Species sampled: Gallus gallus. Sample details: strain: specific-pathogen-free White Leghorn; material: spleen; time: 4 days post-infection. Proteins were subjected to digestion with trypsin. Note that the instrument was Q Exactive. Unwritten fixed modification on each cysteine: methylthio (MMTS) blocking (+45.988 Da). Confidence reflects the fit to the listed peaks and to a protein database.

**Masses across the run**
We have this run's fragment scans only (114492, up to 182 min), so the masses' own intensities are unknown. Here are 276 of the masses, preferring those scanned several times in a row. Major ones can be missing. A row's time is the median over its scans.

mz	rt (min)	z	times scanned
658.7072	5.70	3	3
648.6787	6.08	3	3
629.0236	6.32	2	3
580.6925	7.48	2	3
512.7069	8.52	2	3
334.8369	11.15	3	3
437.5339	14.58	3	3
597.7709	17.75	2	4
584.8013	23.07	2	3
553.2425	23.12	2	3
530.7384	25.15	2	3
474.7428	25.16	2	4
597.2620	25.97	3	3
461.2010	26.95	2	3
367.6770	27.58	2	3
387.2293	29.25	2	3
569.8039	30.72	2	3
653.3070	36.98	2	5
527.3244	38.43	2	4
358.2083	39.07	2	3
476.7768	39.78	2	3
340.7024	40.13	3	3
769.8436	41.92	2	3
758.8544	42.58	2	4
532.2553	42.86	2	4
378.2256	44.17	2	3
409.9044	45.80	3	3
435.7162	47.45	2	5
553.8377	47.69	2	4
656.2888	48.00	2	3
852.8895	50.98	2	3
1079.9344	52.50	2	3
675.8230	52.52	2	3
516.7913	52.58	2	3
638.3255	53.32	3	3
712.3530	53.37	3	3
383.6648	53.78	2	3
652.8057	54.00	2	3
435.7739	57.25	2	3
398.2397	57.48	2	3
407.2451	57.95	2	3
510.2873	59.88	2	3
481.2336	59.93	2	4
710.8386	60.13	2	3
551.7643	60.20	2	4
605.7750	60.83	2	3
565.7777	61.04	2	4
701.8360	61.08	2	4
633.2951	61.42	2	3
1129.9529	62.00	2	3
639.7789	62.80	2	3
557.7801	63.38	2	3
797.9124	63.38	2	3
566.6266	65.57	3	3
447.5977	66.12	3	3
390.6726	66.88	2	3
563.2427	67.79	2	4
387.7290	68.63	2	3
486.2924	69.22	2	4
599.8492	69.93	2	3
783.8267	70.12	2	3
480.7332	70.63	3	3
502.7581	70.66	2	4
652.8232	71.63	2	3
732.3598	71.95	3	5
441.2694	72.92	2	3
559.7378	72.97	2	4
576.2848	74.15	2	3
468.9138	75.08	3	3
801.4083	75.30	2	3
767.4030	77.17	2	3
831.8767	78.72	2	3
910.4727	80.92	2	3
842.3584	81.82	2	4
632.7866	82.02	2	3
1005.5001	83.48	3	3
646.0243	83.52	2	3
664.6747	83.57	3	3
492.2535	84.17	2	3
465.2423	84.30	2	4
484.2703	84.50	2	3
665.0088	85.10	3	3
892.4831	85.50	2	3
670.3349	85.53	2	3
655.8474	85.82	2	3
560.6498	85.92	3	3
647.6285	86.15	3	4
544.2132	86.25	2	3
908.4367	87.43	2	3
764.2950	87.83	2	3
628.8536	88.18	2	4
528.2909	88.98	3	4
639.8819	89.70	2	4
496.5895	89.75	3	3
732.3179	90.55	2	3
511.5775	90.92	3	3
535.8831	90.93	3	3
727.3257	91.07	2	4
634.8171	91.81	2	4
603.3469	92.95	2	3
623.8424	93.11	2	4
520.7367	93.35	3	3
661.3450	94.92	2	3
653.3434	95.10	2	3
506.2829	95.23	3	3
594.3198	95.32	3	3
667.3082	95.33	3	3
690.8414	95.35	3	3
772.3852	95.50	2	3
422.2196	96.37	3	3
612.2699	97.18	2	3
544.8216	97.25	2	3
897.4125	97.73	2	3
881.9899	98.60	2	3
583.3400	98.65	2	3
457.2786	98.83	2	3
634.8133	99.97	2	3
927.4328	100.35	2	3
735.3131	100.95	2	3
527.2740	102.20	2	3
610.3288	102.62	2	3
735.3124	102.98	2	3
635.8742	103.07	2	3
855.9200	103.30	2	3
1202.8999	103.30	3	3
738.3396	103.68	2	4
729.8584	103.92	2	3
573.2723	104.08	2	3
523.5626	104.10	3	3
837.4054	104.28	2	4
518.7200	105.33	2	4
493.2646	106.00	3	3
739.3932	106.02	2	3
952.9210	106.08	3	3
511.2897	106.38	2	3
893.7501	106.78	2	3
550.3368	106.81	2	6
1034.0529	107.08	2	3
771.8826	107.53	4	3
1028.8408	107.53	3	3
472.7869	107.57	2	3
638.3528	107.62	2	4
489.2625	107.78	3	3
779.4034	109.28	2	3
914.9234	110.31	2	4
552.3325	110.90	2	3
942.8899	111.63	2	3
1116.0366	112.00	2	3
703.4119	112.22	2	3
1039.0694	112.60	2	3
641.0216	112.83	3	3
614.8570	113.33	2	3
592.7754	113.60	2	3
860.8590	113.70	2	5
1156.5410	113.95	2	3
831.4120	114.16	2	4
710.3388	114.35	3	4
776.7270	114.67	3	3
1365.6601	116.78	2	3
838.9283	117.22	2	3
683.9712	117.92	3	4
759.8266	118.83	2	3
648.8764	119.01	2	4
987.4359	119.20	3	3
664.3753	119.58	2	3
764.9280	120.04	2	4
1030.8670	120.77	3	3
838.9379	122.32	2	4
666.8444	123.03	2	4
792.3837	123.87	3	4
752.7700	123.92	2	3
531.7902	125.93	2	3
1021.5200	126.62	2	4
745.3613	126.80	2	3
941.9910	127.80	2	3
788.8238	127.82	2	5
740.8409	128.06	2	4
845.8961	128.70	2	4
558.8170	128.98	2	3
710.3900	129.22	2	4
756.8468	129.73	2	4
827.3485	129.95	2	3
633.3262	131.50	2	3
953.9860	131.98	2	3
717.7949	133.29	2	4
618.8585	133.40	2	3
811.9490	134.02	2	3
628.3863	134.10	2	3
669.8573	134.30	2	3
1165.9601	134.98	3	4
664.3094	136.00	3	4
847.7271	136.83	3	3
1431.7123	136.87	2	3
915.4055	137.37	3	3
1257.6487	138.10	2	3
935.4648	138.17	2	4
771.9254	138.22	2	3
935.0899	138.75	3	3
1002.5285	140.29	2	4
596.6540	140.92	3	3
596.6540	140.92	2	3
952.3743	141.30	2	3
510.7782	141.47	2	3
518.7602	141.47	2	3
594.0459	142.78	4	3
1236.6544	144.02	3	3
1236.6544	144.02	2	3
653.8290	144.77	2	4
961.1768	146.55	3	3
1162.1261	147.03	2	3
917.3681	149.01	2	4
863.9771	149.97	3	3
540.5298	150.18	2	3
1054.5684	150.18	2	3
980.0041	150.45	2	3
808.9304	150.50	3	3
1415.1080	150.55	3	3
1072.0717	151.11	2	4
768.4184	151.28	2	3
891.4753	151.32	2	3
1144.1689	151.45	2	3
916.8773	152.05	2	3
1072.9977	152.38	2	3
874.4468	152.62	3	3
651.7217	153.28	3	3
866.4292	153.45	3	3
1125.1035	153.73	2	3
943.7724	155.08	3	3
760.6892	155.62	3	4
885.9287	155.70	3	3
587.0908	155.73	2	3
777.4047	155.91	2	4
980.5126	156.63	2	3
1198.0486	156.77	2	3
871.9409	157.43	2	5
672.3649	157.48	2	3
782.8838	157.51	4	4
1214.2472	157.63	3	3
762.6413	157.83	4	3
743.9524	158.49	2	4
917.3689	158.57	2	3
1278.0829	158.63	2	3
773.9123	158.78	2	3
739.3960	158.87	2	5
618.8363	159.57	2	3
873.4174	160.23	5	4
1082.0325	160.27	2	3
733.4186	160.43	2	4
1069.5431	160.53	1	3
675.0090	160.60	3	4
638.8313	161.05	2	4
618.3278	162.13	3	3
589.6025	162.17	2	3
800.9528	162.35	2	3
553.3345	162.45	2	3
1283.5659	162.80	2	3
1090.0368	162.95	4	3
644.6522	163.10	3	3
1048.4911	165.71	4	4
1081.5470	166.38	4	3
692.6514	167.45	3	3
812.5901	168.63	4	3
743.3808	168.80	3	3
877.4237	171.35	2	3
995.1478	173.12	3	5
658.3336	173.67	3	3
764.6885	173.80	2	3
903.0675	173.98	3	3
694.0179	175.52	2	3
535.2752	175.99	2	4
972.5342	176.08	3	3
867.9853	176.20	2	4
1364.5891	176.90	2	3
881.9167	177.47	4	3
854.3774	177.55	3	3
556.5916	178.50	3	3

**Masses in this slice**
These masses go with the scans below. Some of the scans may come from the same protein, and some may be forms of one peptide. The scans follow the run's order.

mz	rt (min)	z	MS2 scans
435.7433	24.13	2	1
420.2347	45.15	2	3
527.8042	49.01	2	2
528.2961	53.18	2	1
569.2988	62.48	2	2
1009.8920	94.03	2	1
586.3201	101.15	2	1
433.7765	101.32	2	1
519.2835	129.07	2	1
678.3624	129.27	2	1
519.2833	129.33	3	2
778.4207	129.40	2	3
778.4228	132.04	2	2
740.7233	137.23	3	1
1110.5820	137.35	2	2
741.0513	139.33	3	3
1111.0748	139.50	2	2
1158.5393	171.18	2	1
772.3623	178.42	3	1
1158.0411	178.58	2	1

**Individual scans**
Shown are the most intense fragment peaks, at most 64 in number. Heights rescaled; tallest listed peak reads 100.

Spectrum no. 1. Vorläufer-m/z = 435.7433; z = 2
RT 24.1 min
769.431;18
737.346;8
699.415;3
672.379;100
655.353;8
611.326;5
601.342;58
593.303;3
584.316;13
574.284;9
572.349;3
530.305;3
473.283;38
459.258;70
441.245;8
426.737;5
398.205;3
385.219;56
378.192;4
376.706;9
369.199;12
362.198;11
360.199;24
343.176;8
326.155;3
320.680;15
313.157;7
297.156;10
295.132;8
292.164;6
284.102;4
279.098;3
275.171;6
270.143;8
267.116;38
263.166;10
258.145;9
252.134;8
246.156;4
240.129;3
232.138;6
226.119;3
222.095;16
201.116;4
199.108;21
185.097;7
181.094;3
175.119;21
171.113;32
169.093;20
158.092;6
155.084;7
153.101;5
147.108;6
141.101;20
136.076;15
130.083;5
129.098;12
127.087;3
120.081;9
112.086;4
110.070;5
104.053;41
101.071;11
Putative peptide: TPAQLNAR
Confidence in the match: confident, 99%
Could also be: none
Source protein: chymotrypsin (LOC121106428, H9KYN7)
Assignments: 672.379 [y6], 601.342 [y5], 385.219 [y7²⁺], 473.283 [y4], 171.113 [a2], 360.199 [y3], 175.119 [y1], 199.108 [b2], 769.431 [y7], 584.316 [y5-NH3], 101.071 [imm(Q)], 297.156 [int. PAQ], 376.706 [y7-NH3²⁺], 655.353 [y6-NH3], 343.176 [y3-NH3], 270.143 [b3], 252.134 [b3-H2O], 158.092 [y1-NH3], 426.737 [precursor-H2O²⁺], 246.156 [y2], 112.086 [imm(R-NH3)], 181.094 [b2-H2O], 398.205 [b4]

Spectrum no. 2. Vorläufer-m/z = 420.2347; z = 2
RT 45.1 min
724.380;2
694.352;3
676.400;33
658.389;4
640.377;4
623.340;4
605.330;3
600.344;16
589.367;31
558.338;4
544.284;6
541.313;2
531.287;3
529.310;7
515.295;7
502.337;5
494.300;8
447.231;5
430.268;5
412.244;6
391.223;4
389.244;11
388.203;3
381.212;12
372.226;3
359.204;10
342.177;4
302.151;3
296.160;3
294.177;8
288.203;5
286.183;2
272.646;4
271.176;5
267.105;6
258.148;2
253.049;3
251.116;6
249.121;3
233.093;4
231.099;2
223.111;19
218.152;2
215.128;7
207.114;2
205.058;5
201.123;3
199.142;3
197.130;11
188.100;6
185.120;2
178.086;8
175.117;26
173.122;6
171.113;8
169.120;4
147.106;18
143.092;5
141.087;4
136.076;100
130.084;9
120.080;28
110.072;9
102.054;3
Putative peptide: YSSLTIR
Confidence in the match: confident, 99%
Could also be: none
Source protein: chymotrypsin (LOC121106428, H9KYN7)
Assignments: 136.076 [imm(Y)], 676.400 [y6], 589.367 [y5], 175.117 [y1], 223.111 [a2], 502.337 [y4], 271.176 [y2-NH3], 288.203 [y2], 233.093 [b2-H2O], 658.389 [y6-H2O], 372.226 [y3-NH3], 201.123 [int. SL], 286.183 [y5-H2O²⁺]

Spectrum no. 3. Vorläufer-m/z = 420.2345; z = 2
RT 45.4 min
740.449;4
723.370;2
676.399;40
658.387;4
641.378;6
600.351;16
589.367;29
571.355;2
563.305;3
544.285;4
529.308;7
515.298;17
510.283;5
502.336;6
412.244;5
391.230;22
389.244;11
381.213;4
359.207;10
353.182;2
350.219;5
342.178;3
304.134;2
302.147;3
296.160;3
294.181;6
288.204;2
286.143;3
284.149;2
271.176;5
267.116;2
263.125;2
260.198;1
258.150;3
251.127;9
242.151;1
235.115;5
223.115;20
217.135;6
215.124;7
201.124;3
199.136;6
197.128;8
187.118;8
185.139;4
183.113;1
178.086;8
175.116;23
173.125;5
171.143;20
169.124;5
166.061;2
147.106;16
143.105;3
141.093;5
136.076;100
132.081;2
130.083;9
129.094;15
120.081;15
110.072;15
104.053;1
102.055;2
Same precursor as scan 2 and at about the same time. The peaks in common include scan 2's y1, y2, y4, y5 and y6.
Putative peptide: YSSLTIR
Confidence in the match: confident, 99%
Could also be: none
Source protein: chymotrypsin (LOC121106428, H9KYN7)
Assignments: 136.076 [imm(Y)], 676.399 [y6], 589.367 [y5], 175.116 [y1], 389.244 [y3], 502.336 [y4], 271.176 [y2-NH3], 658.387 [y6-H2O], 288.204 [y2], 571.355 [y5-H2O]

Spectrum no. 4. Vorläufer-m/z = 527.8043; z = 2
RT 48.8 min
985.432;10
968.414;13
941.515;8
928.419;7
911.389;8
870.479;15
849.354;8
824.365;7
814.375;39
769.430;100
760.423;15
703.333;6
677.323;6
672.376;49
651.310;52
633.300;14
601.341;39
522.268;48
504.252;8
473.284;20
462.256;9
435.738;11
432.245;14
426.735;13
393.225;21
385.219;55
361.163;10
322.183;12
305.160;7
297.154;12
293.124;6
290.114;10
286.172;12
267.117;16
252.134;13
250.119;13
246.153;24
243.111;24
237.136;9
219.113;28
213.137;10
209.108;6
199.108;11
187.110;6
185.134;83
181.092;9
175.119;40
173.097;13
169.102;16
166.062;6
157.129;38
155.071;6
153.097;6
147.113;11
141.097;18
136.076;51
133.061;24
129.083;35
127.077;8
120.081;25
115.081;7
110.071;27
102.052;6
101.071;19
Relative to scan 1, this peptide measures about 184.12 Da heavier. The peaks in common include that scan's y1, y2, y4, y5, y6, y7 and y7²⁺.
Putative peptide: LATPAQLNAR
Confidence in the match: confident, 99%
Could also be: none
Source protein: chymotrypsin (LOC121106428, H9KYN7)
Assignments: 769.430 [y7], 385.219 [y7²⁺], 672.376 [y6], 175.119 [y1], 601.341 [y5], 246.153 [y2], 473.284 [y4], 101.071 [imm(Q)], 870.479 [y8], 426.735 [y8-H2O²⁺], 297.154 [int. PAQ], 286.172 [b3], 435.738 [y8²⁺], 462.256 [y9-H2O²⁺], 941.515 [y9]
Looks chimeric with: AGNYEEAFR (2+), giving 243.111 [b3], 393.225 [y3], 522.268 [y4], 651.310 [y5], 814.375 [y6], 928.419 [y7], 985.432 [y8]

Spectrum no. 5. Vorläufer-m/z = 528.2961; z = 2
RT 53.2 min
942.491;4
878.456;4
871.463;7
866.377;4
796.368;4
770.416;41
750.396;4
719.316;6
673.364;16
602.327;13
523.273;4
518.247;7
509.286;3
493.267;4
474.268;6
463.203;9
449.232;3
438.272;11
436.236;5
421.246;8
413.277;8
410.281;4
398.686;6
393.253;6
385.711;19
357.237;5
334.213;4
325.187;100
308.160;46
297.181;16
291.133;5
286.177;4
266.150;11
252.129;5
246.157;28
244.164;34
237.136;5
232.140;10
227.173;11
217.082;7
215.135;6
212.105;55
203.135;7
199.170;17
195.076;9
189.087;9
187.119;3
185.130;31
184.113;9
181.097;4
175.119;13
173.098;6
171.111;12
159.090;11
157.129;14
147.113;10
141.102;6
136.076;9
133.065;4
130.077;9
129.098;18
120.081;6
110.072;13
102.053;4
Compared with scan 4, this peptide measures about 0.98 Da heavier. The peaks in common include scan 4's b3, y1 and y2. Shifted by that mass, divided by the ion's charge: scan 4's y4 to 474.268, y5 to 602.327, y6 to 673.364, y7 to 770.416, y7²⁺ to 385.711.
Putative peptide: LATPAQLN(+0.98)AR
Confidence in the match: confident, 98%
Could also be: none
Source protein: chymotrypsin (LOC121106428, H9KYN7)
Assignments: 770.416 [y7], 185.130 [b2], 246.157 [y2], 385.711 [y7²⁺], 673.364 [y6], 175.119 [y1], 602.327 [y5], 871.463 [y8], 474.268 [y4], 436.236 [y8²⁺], 286.177 [b3]

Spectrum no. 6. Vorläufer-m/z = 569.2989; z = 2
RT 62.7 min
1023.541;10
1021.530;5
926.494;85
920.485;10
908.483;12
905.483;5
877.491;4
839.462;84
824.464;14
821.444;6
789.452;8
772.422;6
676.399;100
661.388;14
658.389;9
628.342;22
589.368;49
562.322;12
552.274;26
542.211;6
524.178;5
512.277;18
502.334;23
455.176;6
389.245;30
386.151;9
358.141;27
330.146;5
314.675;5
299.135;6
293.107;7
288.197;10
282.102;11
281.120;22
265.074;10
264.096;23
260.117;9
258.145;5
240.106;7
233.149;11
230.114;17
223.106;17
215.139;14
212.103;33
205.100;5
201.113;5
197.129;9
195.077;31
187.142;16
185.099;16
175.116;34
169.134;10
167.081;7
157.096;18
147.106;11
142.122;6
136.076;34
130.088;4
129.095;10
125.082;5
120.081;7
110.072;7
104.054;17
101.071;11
Against scan 2, the neutral mass is about 298.13 Da heavier. The peaks in common include that scan's y1, y4, y5 and y6.
Putative peptide: NPSYSSLTIR
Confidence in the match: confident, 99%
Could also be: none
Source protein: chymotrypsin (LOC121106428, H9KYN7)
Assignments: 676.399 [y6], 926.494 [y8], 839.462 [y7], 589.368 [y5], 136.076 [imm(Y)], 175.116 [y1], 212.103 [b2], 195.077 [b2-NH3], 502.334 [y4], 512.277 [y9²⁺], 215.139 [int. LT], 908.483 [y8-H2O], 1023.541 [y9], 197.129 [int. LT-H2O], 658.389 [y6-H2O], 299.135 [b3], 821.444 [y7-H2O]

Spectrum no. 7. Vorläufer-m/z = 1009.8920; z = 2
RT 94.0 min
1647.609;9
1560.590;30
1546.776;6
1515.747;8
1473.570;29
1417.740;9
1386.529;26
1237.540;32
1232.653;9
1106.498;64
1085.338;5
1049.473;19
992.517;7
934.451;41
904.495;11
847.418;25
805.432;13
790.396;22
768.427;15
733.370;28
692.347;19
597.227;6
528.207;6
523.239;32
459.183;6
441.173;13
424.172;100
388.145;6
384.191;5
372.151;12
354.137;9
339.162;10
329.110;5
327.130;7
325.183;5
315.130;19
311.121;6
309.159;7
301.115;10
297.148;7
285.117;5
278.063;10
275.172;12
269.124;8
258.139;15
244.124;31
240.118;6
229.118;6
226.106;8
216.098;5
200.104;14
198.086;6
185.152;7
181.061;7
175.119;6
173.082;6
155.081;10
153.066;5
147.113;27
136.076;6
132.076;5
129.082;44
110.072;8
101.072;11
Putative peptide: AGADGSSSCMGDSGGPLVCQK
Confidence in the match: confident, 99%
Could also be: none
Source protein: chymotrypsin (LOC121106428, H9KYN7)
Assignments: 424.172 [y3], 1106.498 [y11], 934.451 [y9], 1237.540 [y12], 523.239 [y4], 1560.590 [y15], 1473.570 [y14], 733.370 [y6], 147.113 [y1], 1386.529 [y13], 847.418 [y8], 790.396 [y7], 315.130 [b4], 1049.473 [y10], 200.104 [b3], 441.173 [b6-H2O], 372.151 [b5], 275.172 [y2], 101.072 [a2], 301.115 [int. GADG], 278.063 [int. CQ], 155.081 [int. GP], 354.137 [b5-H2O], 459.183 [b6], 528.207 [b7-H2O], 1085.338 [b12]

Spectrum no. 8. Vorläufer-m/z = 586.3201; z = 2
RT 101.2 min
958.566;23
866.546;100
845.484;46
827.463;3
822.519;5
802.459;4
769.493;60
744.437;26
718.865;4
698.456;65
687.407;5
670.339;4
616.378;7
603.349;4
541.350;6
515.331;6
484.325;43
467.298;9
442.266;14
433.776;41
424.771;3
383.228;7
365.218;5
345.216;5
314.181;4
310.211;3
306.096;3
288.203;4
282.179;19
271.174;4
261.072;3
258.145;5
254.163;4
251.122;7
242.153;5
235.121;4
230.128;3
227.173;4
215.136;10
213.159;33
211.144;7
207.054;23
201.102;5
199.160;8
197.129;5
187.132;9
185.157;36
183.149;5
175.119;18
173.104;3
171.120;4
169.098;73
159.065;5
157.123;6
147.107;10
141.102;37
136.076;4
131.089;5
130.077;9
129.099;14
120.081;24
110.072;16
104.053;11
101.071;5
Putative peptide: CGVPAITPVIR
Confidence in the match: confident, 99%
Could also be: none
Source protein: chymotrypsin (LOC121106428, H9KYN7)
Assignments: 866.546 [y8], 698.456 [y6], 769.493 [y7], 484.325 [y4], 433.776 [y8²⁺], 282.179 [int. PAI], 175.119 [y1], 467.298 [y4-NH3], 383.228 [int. PAIT], 271.174 [y2-NH3], 288.203 [y2], 424.771 [y8-H2O²⁺], 310.211 [int. PVI], 306.096 [b3]

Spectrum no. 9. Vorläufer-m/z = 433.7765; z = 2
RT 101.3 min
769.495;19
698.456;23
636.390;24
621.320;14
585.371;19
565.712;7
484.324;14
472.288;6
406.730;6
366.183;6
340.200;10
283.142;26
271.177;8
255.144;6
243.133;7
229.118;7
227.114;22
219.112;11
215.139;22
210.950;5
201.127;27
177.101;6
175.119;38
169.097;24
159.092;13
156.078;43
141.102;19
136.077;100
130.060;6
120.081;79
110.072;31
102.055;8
Relative to scan 8, the neutral mass is about 305.09 Da lighter. Recurring here: that scan's y1, y4, y6 and y7.
Putative peptide: PAITPVIR
Confidence in the match: confident, 99%
Could also be: none
Source protein: chymotrypsin (LOC121106428, H9KYN7)
Assignments: 175.119 [y1], 169.097 [b2], 698.456 [y6], 585.371 [y5], 141.102 [a2], 769.495 [y7], 484.324 [y4], 271.177 [y2-NH3]

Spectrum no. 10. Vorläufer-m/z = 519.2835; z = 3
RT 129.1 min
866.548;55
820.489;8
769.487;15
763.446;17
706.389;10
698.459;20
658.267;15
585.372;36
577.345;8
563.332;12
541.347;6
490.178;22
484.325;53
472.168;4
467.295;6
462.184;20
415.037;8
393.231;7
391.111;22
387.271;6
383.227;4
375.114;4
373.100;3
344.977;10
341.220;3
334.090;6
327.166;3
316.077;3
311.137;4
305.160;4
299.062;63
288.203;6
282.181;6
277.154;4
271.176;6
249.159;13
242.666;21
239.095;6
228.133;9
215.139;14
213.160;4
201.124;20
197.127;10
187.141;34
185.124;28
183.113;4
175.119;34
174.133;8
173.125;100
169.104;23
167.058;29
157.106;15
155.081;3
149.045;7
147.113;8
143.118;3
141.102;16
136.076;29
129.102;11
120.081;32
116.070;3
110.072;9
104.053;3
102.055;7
Compared with scan 8, the neutral mass is about 384.20 Da heavier. Recurring here: that scan's y1, y2, y4, y6, y7 and y8.
Putative peptide: SLPSCGVPAITPVIR
Confidence in the match: confident, 99%
Could also be: none
Source protein: chymotrypsin (LOC121106428, H9KYN7)
Assignments: 866.548 [y8], 484.325 [y4], 585.372 [y5], 175.119 [y1], 490.178 [int. PSCGV], 391.111 [int. PSCG], 242.666 [y4²⁺], 201.124 [b2], 698.459 [y6], 769.487 [y7], 467.295 [y4-NH3], 387.271 [y3], 282.181 [int. PAI], 288.203 [y2], 271.176 [y2-NH3], 334.090 [int. PSC], 183.113 [b2-H2O], 383.227 [int. PAIT], 341.220 [y6-NH3²⁺], 316.077 [int. PSC-H2O]

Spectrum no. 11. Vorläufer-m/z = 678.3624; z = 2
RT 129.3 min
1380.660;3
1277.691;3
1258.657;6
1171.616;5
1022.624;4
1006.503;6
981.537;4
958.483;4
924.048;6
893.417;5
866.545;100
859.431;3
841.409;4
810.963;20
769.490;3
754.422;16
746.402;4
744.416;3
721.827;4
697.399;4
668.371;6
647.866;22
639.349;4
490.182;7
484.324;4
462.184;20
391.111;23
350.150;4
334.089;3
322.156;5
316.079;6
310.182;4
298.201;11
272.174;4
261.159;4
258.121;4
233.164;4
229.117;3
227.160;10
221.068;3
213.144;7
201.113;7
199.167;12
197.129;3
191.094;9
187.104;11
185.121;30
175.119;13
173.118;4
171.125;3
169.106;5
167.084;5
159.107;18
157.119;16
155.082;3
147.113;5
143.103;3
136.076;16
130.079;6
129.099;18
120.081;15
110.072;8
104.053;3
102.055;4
Against scan 8, the neutral mass is about 184.08 Da heavier. The peaks in common include scan 8's y1, y4, y7 and y8. Moved by the same mass: scan 8's b3 to 490.182 (b5 here).
Putative peptide: PSCGVPAITPVIR
Confidence in the match: confident, 99%
Could also be: none
Source protein: chymotrypsin (LOC121106428, H9KYN7)
Assignments: 866.545 [y8], 391.111 [b4], 462.184 [a5], 175.119 [y1], 490.182 [b5], 1258.657 [y12], 316.079 [b3-H2O], 1171.616 [y11], 167.084 [b2-H2O], 1022.624 [y10], 484.324 [y4], 769.490 [y7], 334.089 [b3]

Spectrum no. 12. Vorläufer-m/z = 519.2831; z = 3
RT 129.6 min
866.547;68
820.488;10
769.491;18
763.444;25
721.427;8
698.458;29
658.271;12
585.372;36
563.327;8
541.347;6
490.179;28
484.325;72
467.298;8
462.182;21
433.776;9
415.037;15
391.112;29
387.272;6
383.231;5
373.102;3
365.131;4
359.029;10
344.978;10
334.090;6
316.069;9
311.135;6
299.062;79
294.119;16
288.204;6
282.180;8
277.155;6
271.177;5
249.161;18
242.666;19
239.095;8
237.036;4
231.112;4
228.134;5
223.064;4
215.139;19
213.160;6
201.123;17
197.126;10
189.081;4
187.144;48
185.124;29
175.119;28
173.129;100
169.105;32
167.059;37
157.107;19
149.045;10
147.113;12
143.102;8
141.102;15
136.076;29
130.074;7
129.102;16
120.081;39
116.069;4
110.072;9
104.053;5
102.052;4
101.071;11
Same precursor as scan 10. Recurring here: scan 10's y2, y3, y4, y4²⁺, y5, y6, y7 and y8.
Putative peptide: SLPSCGVPAITPVIR
Confidence in the match: confident, 99%
Could also be: none
Source protein: chymotrypsin (LOC121106428, H9KYN7)
Assignments: 173.129 [a2], 484.325 [y4], 866.547 [y8], 585.372 [y5], 698.458 [y6], 391.112 [int. PSCG], 490.179 [int. PSCGV], 175.119 [y1], 242.666 [y4²⁺], 769.491 [y7], 201.123 [b2], 433.776 [y8²⁺], 282.180 [int. PAI], 467.298 [y4-NH3], 288.204 [y2], 387.272 [y3], 334.090 [int. PSC], 383.231 [int. PAIT], 271.177 [y2-NH3]

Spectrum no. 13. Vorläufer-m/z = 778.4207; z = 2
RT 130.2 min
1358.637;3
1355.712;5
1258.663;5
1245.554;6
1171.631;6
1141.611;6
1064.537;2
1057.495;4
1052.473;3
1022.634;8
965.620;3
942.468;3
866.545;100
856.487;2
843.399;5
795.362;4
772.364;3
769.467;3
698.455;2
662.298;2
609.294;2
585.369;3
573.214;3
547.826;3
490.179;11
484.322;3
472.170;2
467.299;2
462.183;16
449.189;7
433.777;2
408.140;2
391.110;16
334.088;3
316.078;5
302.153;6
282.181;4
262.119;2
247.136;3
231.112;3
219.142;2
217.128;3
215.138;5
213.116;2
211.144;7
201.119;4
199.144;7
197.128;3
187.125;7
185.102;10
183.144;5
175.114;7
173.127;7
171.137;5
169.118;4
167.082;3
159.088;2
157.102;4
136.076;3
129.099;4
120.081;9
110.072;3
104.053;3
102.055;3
Same neutral mass as scan 12, in a different charge state. Shared peaks include that scan's y4, y5, y6, y8 and y8²⁺.
Putative peptide: SLPSCGVPAITPVIR
Confidence in the match: confident, 99%
Could also be: none
Source protein: chymotrypsin (LOC121106428, H9KYN7)
Assignments: 866.545 [y8], 391.110 [int. PSCG], 490.179 [int. PSCGV], 1022.634 [y10], 173.127 [a2], 1171.631 [y11], 1355.712 [y13], 1258.663 [y12], 316.078 [int. PSC-H2O], 282.181 [int. PAI], 484.322 [y4], 585.369 [y5], 334.088 [int. PSC], 573.214 [b6-H2O], 965.620 [y9], 433.777 [y8²⁺], 698.455 [y6], 467.299 [y4-NH3]

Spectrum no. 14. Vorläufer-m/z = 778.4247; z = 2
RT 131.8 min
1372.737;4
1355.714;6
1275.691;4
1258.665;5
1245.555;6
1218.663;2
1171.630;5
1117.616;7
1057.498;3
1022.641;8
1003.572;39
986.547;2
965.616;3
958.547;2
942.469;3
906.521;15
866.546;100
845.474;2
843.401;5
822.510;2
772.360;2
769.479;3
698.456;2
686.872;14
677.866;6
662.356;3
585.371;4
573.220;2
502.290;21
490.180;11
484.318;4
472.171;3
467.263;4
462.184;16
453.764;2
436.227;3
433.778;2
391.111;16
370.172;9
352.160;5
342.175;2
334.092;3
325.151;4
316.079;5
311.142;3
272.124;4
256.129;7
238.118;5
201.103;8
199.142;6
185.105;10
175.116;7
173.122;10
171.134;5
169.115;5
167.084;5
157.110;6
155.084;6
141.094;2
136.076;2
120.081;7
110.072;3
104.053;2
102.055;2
Same neutral mass as scan 10, at another charge, but 3 min later. Shared peaks include scan 10's y1, y4, y5, y6 and y8.
Putative peptide: SLPSCGVPAITPVIR
Confidence in the match: probable, 90%
Could also be: none
Source protein: chymotrypsin (LOC121106428, H9KYN7)
Assignments: 866.546 [y8], 391.111 [int. PSCG], 490.180 [int. PSCGV], 1022.641 [y10], 175.116 [y1], 1355.714 [y13], 1171.630 [y11], 1258.665 [y12], 484.318 [y4], 585.371 [y5], 965.616 [y9], 698.456 [y6], 573.220 [b6-H2O], 433.778 [y8²⁺]

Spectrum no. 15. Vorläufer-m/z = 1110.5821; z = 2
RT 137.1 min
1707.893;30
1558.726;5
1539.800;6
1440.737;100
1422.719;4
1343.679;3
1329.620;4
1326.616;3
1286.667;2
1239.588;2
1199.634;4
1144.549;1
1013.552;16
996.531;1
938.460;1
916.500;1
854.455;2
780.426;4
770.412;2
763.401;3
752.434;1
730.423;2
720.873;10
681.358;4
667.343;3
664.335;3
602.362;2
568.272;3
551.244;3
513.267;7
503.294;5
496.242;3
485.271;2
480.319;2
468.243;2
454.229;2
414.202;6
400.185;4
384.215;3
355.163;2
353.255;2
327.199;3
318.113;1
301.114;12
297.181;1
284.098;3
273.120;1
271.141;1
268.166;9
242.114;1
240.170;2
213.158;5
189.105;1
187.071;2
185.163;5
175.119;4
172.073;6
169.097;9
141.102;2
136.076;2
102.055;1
Putative peptide: IVNGEPAVPGSWPWQVSLQR
Confidence in the match: confident, 99%
Could also be: none
Source protein: chymotrypsin (LOC121106428, H9KYN7)
Assignments: 1440.737 [y12], 1707.893 [y15], 1013.552 [y8], 301.114 [int. NGE], 720.873 [y12²⁺], 169.097 [int. PA], 268.166 [int. PAV], 513.267 [b5], 172.073 [int. NG], 1539.800 [y13], 503.294 [y4], 213.158 [b2], 185.163 [a2], 175.119 [y1], 1422.719 [y12-H2O], 681.358 [b7], 1199.634 [y9], 400.185 [int. VNGE], 780.426 [b8], 327.199 [b3], 664.335 [b7-NH3], 763.401 [b8-NH3], 1343.679 [y11], 496.242 [b5-NH3], 485.271 [a5], 141.102 [int. PA-CO], 854.455 [y15²⁺], 602.362 [y5], 355.163 [int. GEPA], 187.071 [int. GE], 1286.667 [y10], 770.412 [y13²⁺], 730.423 [y6], 996.531 [y8-NH3], 752.434 [a8], 102.055 [imm(E)], 916.500 [y7], 271.141 [int. VNG], 242.114 [int. PGS]

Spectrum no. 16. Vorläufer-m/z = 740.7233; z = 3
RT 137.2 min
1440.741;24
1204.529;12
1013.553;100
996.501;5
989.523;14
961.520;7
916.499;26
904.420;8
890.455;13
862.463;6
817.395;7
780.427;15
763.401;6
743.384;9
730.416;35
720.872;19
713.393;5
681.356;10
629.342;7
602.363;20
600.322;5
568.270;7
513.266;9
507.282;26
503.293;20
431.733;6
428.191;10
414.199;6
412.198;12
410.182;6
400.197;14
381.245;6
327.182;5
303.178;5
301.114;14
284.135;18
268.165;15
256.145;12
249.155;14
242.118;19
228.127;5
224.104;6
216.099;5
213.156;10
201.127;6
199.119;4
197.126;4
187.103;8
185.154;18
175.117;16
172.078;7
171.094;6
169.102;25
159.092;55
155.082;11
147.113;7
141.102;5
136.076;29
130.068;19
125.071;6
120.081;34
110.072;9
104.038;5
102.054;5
Same neutral mass as scan 15, at another charge and at about the same time. Recurring here: scan 15's y1, y4, y5, y6, y7, y8, y12 and y12²⁺.
Putative peptide: IVNGEPAVPGSWPWQVSLQR
Confidence in the match: confident, 99%
Could also be: none
Source protein: chymotrypsin (LOC121106428, H9KYN7)
Assignments: 1013.553 [y8], 159.092 [imm(W)], 730.416 [y6], 507.282 [y8²⁺], 916.499 [y7], 1440.741 [y12], 503.293 [y4], 602.363 [y5], 720.872 [y12²⁺], 175.117 [y1], 268.165 [int. PAV], 780.427 [b8], 301.114 [int. NGE], 412.198 [int. PWQ], 155.082 [int. PG], 428.191 [int. PGSW], 681.356 [b7], 213.156 [b2], 513.266 [b5], 763.401 [b8-NH3], 713.393 [y6-NH3], 600.322 [y9²⁺], 303.178 [y2], 102.054 [imm(E)]

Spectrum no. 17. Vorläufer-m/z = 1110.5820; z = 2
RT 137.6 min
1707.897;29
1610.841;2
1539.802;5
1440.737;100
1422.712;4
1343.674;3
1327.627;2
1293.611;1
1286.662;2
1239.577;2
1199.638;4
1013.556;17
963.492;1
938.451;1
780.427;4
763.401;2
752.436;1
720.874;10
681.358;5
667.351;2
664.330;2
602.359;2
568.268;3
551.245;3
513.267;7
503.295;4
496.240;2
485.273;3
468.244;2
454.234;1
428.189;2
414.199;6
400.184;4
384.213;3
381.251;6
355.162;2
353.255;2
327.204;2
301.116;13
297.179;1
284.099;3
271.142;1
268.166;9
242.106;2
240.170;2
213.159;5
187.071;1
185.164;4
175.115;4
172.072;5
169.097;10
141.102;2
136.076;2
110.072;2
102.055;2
The same precursor as scan 15. Shared peaks include that scan's y8, y9, y10, y11, y12, y12²⁺, y13 and y15.
Putative peptide: IVNGEPAVPGSWPWQVSLQR
Confidence in the match: confident, 99%
Could also be: none
Source protein: chymotrypsin (LOC121106428, H9KYN7)
Assignments: 1440.737 [y12], 1707.897 [y15], 1013.556 [y8], 301.116 [int. NGE], 169.097 [int. PA], 720.874 [y12²⁺], 268.166 [int. PAV], 513.267 [b5], 1539.802 [y13], 213.159 [b2], 172.072 [int. NG], 681.358 [b7], 503.295 [y4], 1199.638 [y9], 400.184 [int. VNGE], 780.427 [b8], 1422.712 [y12-H2O], 185.164 [a2], 1343.674 [y11], 485.273 [a5], 763.401 [b8-NH3], 327.204 [b3], 496.240 [b5-NH3], 141.102 [int. PA-CO], 664.330 [b7-NH3], 602.359 [y5], 355.162 [int. GEPA], 102.055 [imm(E)], 1286.662 [y10], 1610.841 [y14], 271.142 [int. VNG], 752.436 [a8], 187.071 [int. GE]

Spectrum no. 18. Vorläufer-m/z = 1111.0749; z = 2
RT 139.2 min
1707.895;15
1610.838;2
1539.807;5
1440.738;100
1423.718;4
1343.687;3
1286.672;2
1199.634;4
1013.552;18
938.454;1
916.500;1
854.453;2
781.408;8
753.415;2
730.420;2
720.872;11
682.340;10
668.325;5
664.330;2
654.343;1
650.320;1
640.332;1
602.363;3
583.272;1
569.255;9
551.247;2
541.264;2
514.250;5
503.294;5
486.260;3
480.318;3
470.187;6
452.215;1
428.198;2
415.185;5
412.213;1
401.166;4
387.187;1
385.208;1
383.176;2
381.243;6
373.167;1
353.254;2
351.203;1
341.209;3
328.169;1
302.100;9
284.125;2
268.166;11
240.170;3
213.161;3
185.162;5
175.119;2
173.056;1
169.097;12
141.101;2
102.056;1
Against scan 15, the neutral mass is about 0.99 Da heavier. Shared peaks include scan 15's y9, y10, y11, y12, y12²⁺, y13, y15 and y15²⁺. Moved by the same mass: scan 15's b5 to 514.250, b7 to 682.340, b8 to 781.408.
Putative peptide: IVN(+0.98)GEPAVPGSWPWQVSLQR
Confidence in the match: probable, 95%
Could also be: none
Source protein: chymotrypsin (LOC121106428, H9KYN7)
Assignments: 1440.738 [y12], 1013.552 [y8], 1707.895 [y15], 169.097 [int. PA], 268.166 [int. PAV], 720.872 [y12²⁺], 682.340 [b7], 302.100 [int. N(+0.98)GE], 781.408 [b8], 503.294 [y4], 514.250 [b5], 1539.807 [y13], 401.166 [int. VN(+0.98)GE], 1199.634 [y9], 1423.718 [y12-NH3], 1343.687 [y11], 213.161 [b2], 602.363 [y5], 854.453 [y15²⁺], 753.415 [a8], 141.101 [int. PA-CO], 175.119 [y1], 730.420 [y6], 1286.672 [y10], 284.125 [int. GEP], 664.330 [b7-H2O], 1610.838 [y14], 102.056 [imm(E)], 173.056 [int. N(+0.98)G], 654.343 [a7], 916.500 [y7], 385.208 [b4]

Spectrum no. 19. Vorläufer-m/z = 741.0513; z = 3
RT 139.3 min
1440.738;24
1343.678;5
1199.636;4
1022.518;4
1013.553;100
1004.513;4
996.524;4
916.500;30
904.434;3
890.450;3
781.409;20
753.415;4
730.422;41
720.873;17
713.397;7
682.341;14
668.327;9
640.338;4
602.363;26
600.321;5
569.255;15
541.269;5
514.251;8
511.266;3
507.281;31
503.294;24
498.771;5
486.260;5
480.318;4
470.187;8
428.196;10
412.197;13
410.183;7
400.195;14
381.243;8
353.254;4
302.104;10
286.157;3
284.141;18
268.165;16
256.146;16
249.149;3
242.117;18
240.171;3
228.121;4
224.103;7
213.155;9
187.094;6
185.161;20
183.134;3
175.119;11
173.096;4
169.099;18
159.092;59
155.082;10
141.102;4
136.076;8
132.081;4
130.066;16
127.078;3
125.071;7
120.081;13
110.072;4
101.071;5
Same neutral mass as scan 18, at another charge and at about the same time. The peaks in common include that scan's y5, y6, y7, y8, y9, y11, y12 and y12²⁺.
Putative peptide: IVN(+0.98)GEPAVPGSWPWQVSLQR
Confidence in the match: probable, 95%
Could also be: none
Source protein: chymotrypsin (LOC121106428, H9KYN7)
Assignments: 1013.553 [y8], 159.092 [imm(W)], 730.422 [y6], 507.281 [y8²⁺], 916.500 [y7], 602.363 [y5], 1440.738 [y12], 503.294 [y4], 781.409 [b8], 284.141 [int. WP], 720.873 [y12²⁺], 268.165 [int. PAV], 256.146 [int. WP-CO], 682.341 [b7], 412.197 [int. PWQ], 175.119 [y1], 428.196 [int. PGSW], 155.082 [int. PG], 514.251 [b5], 713.397 [y6-NH3], 600.321 [y9²⁺], 1343.678 [y11], 498.771 [y8-NH3²⁺], 101.071 [imm(Q)], 996.524 [y8-NH3], 1199.636 [y9], 753.415 [a8], 1004.513 [b11-H2O], 1022.518 [b11], 511.266 [int. PWQV]

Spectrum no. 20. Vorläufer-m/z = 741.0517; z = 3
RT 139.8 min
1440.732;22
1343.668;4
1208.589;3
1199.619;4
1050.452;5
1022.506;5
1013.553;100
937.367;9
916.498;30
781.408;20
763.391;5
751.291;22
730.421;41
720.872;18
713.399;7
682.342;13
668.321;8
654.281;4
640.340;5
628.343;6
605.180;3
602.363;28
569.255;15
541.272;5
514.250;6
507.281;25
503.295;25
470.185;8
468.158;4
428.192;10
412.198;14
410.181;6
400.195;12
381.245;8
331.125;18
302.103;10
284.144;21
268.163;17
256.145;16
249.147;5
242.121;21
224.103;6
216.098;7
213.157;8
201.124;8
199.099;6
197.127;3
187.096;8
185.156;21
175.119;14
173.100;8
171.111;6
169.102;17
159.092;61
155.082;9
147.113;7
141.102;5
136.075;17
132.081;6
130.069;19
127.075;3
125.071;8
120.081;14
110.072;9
Same precursor as scan 19. Recurring here: that scan's y6, y7, y8, y8²⁺, y9, y11, y12 and y12²⁺.
Putative peptide: IVN(+0.98)GEPAVPGSWPWQVSLQR
Confidence in the match: probable, 95%
Could also be: none
Source protein: chymotrypsin (LOC121106428, H9KYN7)
Assignments: 1013.553 [y8], 159.092 [imm(W)], 730.421 [y6], 916.498 [y7], 602.363 [y5], 503.295 [y4], 507.281 [y8²⁺], 1440.732 [y12], 781.408 [b8], 720.872 [y12²⁺], 268.163 [int. PAV], 175.119 [y1], 412.198 [int. PWQ], 682.342 [b7], 428.192 [int. PGSW], 155.082 [int. PG], 213.157 [b2], 201.124 [int. SL], 713.399 [y6-NH3], 514.250 [b5], 171.111 [int. AV], 1022.506 [b11], 763.391 [b8-H2O], 1199.619 [y9], 1343.668 [y11], 1208.589 [b12], 197.127 [int. VP]

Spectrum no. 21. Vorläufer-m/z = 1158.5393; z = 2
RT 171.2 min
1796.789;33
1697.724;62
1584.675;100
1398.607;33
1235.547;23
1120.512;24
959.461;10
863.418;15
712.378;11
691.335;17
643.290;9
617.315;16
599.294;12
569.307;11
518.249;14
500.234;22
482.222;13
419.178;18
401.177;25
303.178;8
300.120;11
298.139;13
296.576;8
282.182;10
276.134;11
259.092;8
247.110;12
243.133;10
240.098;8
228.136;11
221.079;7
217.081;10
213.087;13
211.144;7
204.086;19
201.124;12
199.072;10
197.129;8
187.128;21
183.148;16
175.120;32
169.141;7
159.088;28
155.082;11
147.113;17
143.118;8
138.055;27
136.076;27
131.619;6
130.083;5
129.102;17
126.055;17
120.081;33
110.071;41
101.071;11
Putative peptide: TTDTVVLGEYDQETASSDVQR via the M+2 peak
Confidence in the match: confident, 98%
Could also be: none
Source protein: chymotrypsin (LOC121106428, H9KYN7)
Assignments: 1584.675 [y14], 1398.607 [y12], 175.120 [y1], 136.076 [imm(Y)], 1120.512 [y10], 1235.547 [y11], 500.234 [b5-H2O], 419.178 [b4], 691.335 [y6], 617.315 [b6], 863.418 [y8], 518.249 [b5], 599.294 [b6-H2O], 712.378 [b7-H2O], 101.071 [imm(Q)], 300.120 [b3-H2O], 303.178 [y2]

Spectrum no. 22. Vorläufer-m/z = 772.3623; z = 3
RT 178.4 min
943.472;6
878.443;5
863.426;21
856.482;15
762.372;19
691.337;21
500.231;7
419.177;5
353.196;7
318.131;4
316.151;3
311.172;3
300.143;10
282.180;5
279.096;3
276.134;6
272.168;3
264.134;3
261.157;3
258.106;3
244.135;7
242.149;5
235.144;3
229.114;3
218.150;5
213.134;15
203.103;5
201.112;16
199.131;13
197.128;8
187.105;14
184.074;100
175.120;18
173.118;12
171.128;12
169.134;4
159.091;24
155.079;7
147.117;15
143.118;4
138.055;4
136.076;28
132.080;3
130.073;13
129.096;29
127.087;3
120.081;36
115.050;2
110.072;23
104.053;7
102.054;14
Putative peptide: TTDTVVLGEYDQETASSDVQR via the M+1 peak
Confidence in the match: probable, 90%
Could also be: none
Source protein: chymotrypsin (LOC121106428, H9KYN7)
Assignments: 136.076 [imm(Y)], 863.426 [y8], 691.337 [y6], 762.372 [y7], 175.120 [y1], 102.054 [imm(E)], 500.231 [b5-H2O], 203.103 [b2], 419.177 [b4], 318.131 [b3], 316.151 [int. DTV]

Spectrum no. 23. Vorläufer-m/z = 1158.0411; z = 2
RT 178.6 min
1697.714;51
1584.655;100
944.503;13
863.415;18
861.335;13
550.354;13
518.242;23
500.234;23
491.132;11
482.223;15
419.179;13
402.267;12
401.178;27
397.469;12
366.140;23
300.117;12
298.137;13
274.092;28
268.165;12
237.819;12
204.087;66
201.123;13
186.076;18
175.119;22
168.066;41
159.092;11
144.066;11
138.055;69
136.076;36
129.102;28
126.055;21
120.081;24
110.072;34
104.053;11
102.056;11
Putative peptide: TTDTVVLGEYDQETASSDVQR via the M+1 peak
Confidence in the match: probable, 90%
Could also be: none
Source protein: chymotrypsin (LOC121106428, H9KYN7)
Assignments: 1584.655 [y14], 136.076 [imm(Y)], 518.242 [b5], 500.234 [b5-H2O], 175.119 [y1], 863.415 [y8], 419.179 [b4], 300.117 [b3-H2O], 102.056 [imm(E)]

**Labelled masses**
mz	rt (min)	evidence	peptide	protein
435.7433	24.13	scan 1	TPAQLNAR	chymotrypsin (H9KYN7)
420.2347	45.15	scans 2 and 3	YSSLTIR	chymotrypsin (H9KYN7)
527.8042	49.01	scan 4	LATPAQLNAR	chymotrypsin (H9KYN7)
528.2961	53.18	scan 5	LATPAQLN(+0.98)AR	chymotrypsin (H9KYN7)
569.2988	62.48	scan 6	NPSYSSLTIR	chymotrypsin (H9KYN7)
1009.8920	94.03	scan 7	AGADGSSSCMGDSGGPLVCQK	chymotrypsin (H9KYN7)
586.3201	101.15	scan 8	CGVPAITPVIR	chymotrypsin (H9KYN7)
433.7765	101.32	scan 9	PAITPVIR	chymotrypsin (H9KYN7)
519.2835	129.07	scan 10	SLPSCGVPAITPVIR	chymotrypsin (H9KYN7)
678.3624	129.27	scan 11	PSCGVPAITPVIR	chymotrypsin (H9KYN7)
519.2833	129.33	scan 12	SLPSCGVPAITPVIR	chymotrypsin (H9KYN7)
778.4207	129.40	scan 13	SLPSCGVPAITPVIR	chymotrypsin (H9KYN7)
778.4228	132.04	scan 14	SLPSCGVPAITPVIR	chymotrypsin (H9KYN7)
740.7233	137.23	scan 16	IVNGEPAVPGSWPWQVSLQR	chymotrypsin (H9KYN7)
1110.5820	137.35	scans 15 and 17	IVNGEPAVPGSWPWQVSLQR	chymotrypsin (H9KYN7)
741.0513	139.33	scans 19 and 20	IVN(+0.98)GEPAVPGSWPWQVSLQR	chymotrypsin (H9KYN7)
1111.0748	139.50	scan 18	IVN(+0.98)GEPAVPGSWPWQVSLQR	chymotrypsin (H9KYN7)
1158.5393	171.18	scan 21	TTDTVVLGEYDQETASSDVQR via the M+2 peak	chymotrypsin (H9KYN7)
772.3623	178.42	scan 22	TTDTVVLGEYDQETASSDVQR via the M+1 peak	chymotrypsin (H9KYN7)
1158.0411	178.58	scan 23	TTDTVVLGEYDQETASSDVQR via the M+1 peak	chymotrypsin (H9KYN7)

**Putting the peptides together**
- Scans 1, 2, 3, 4, 5, 6, 7, 8, 9, 10, 11, 12, 13, 14, 15, 16, 17, 18, 19, 20, 21, 22 and 23: 11 peptides of chymotrypsin (LOC121106428, H9KYN7). These scans cover residues 21-35, 40-59, 86-106, 115-124, 132-141 and 207-227 of its 269 residues.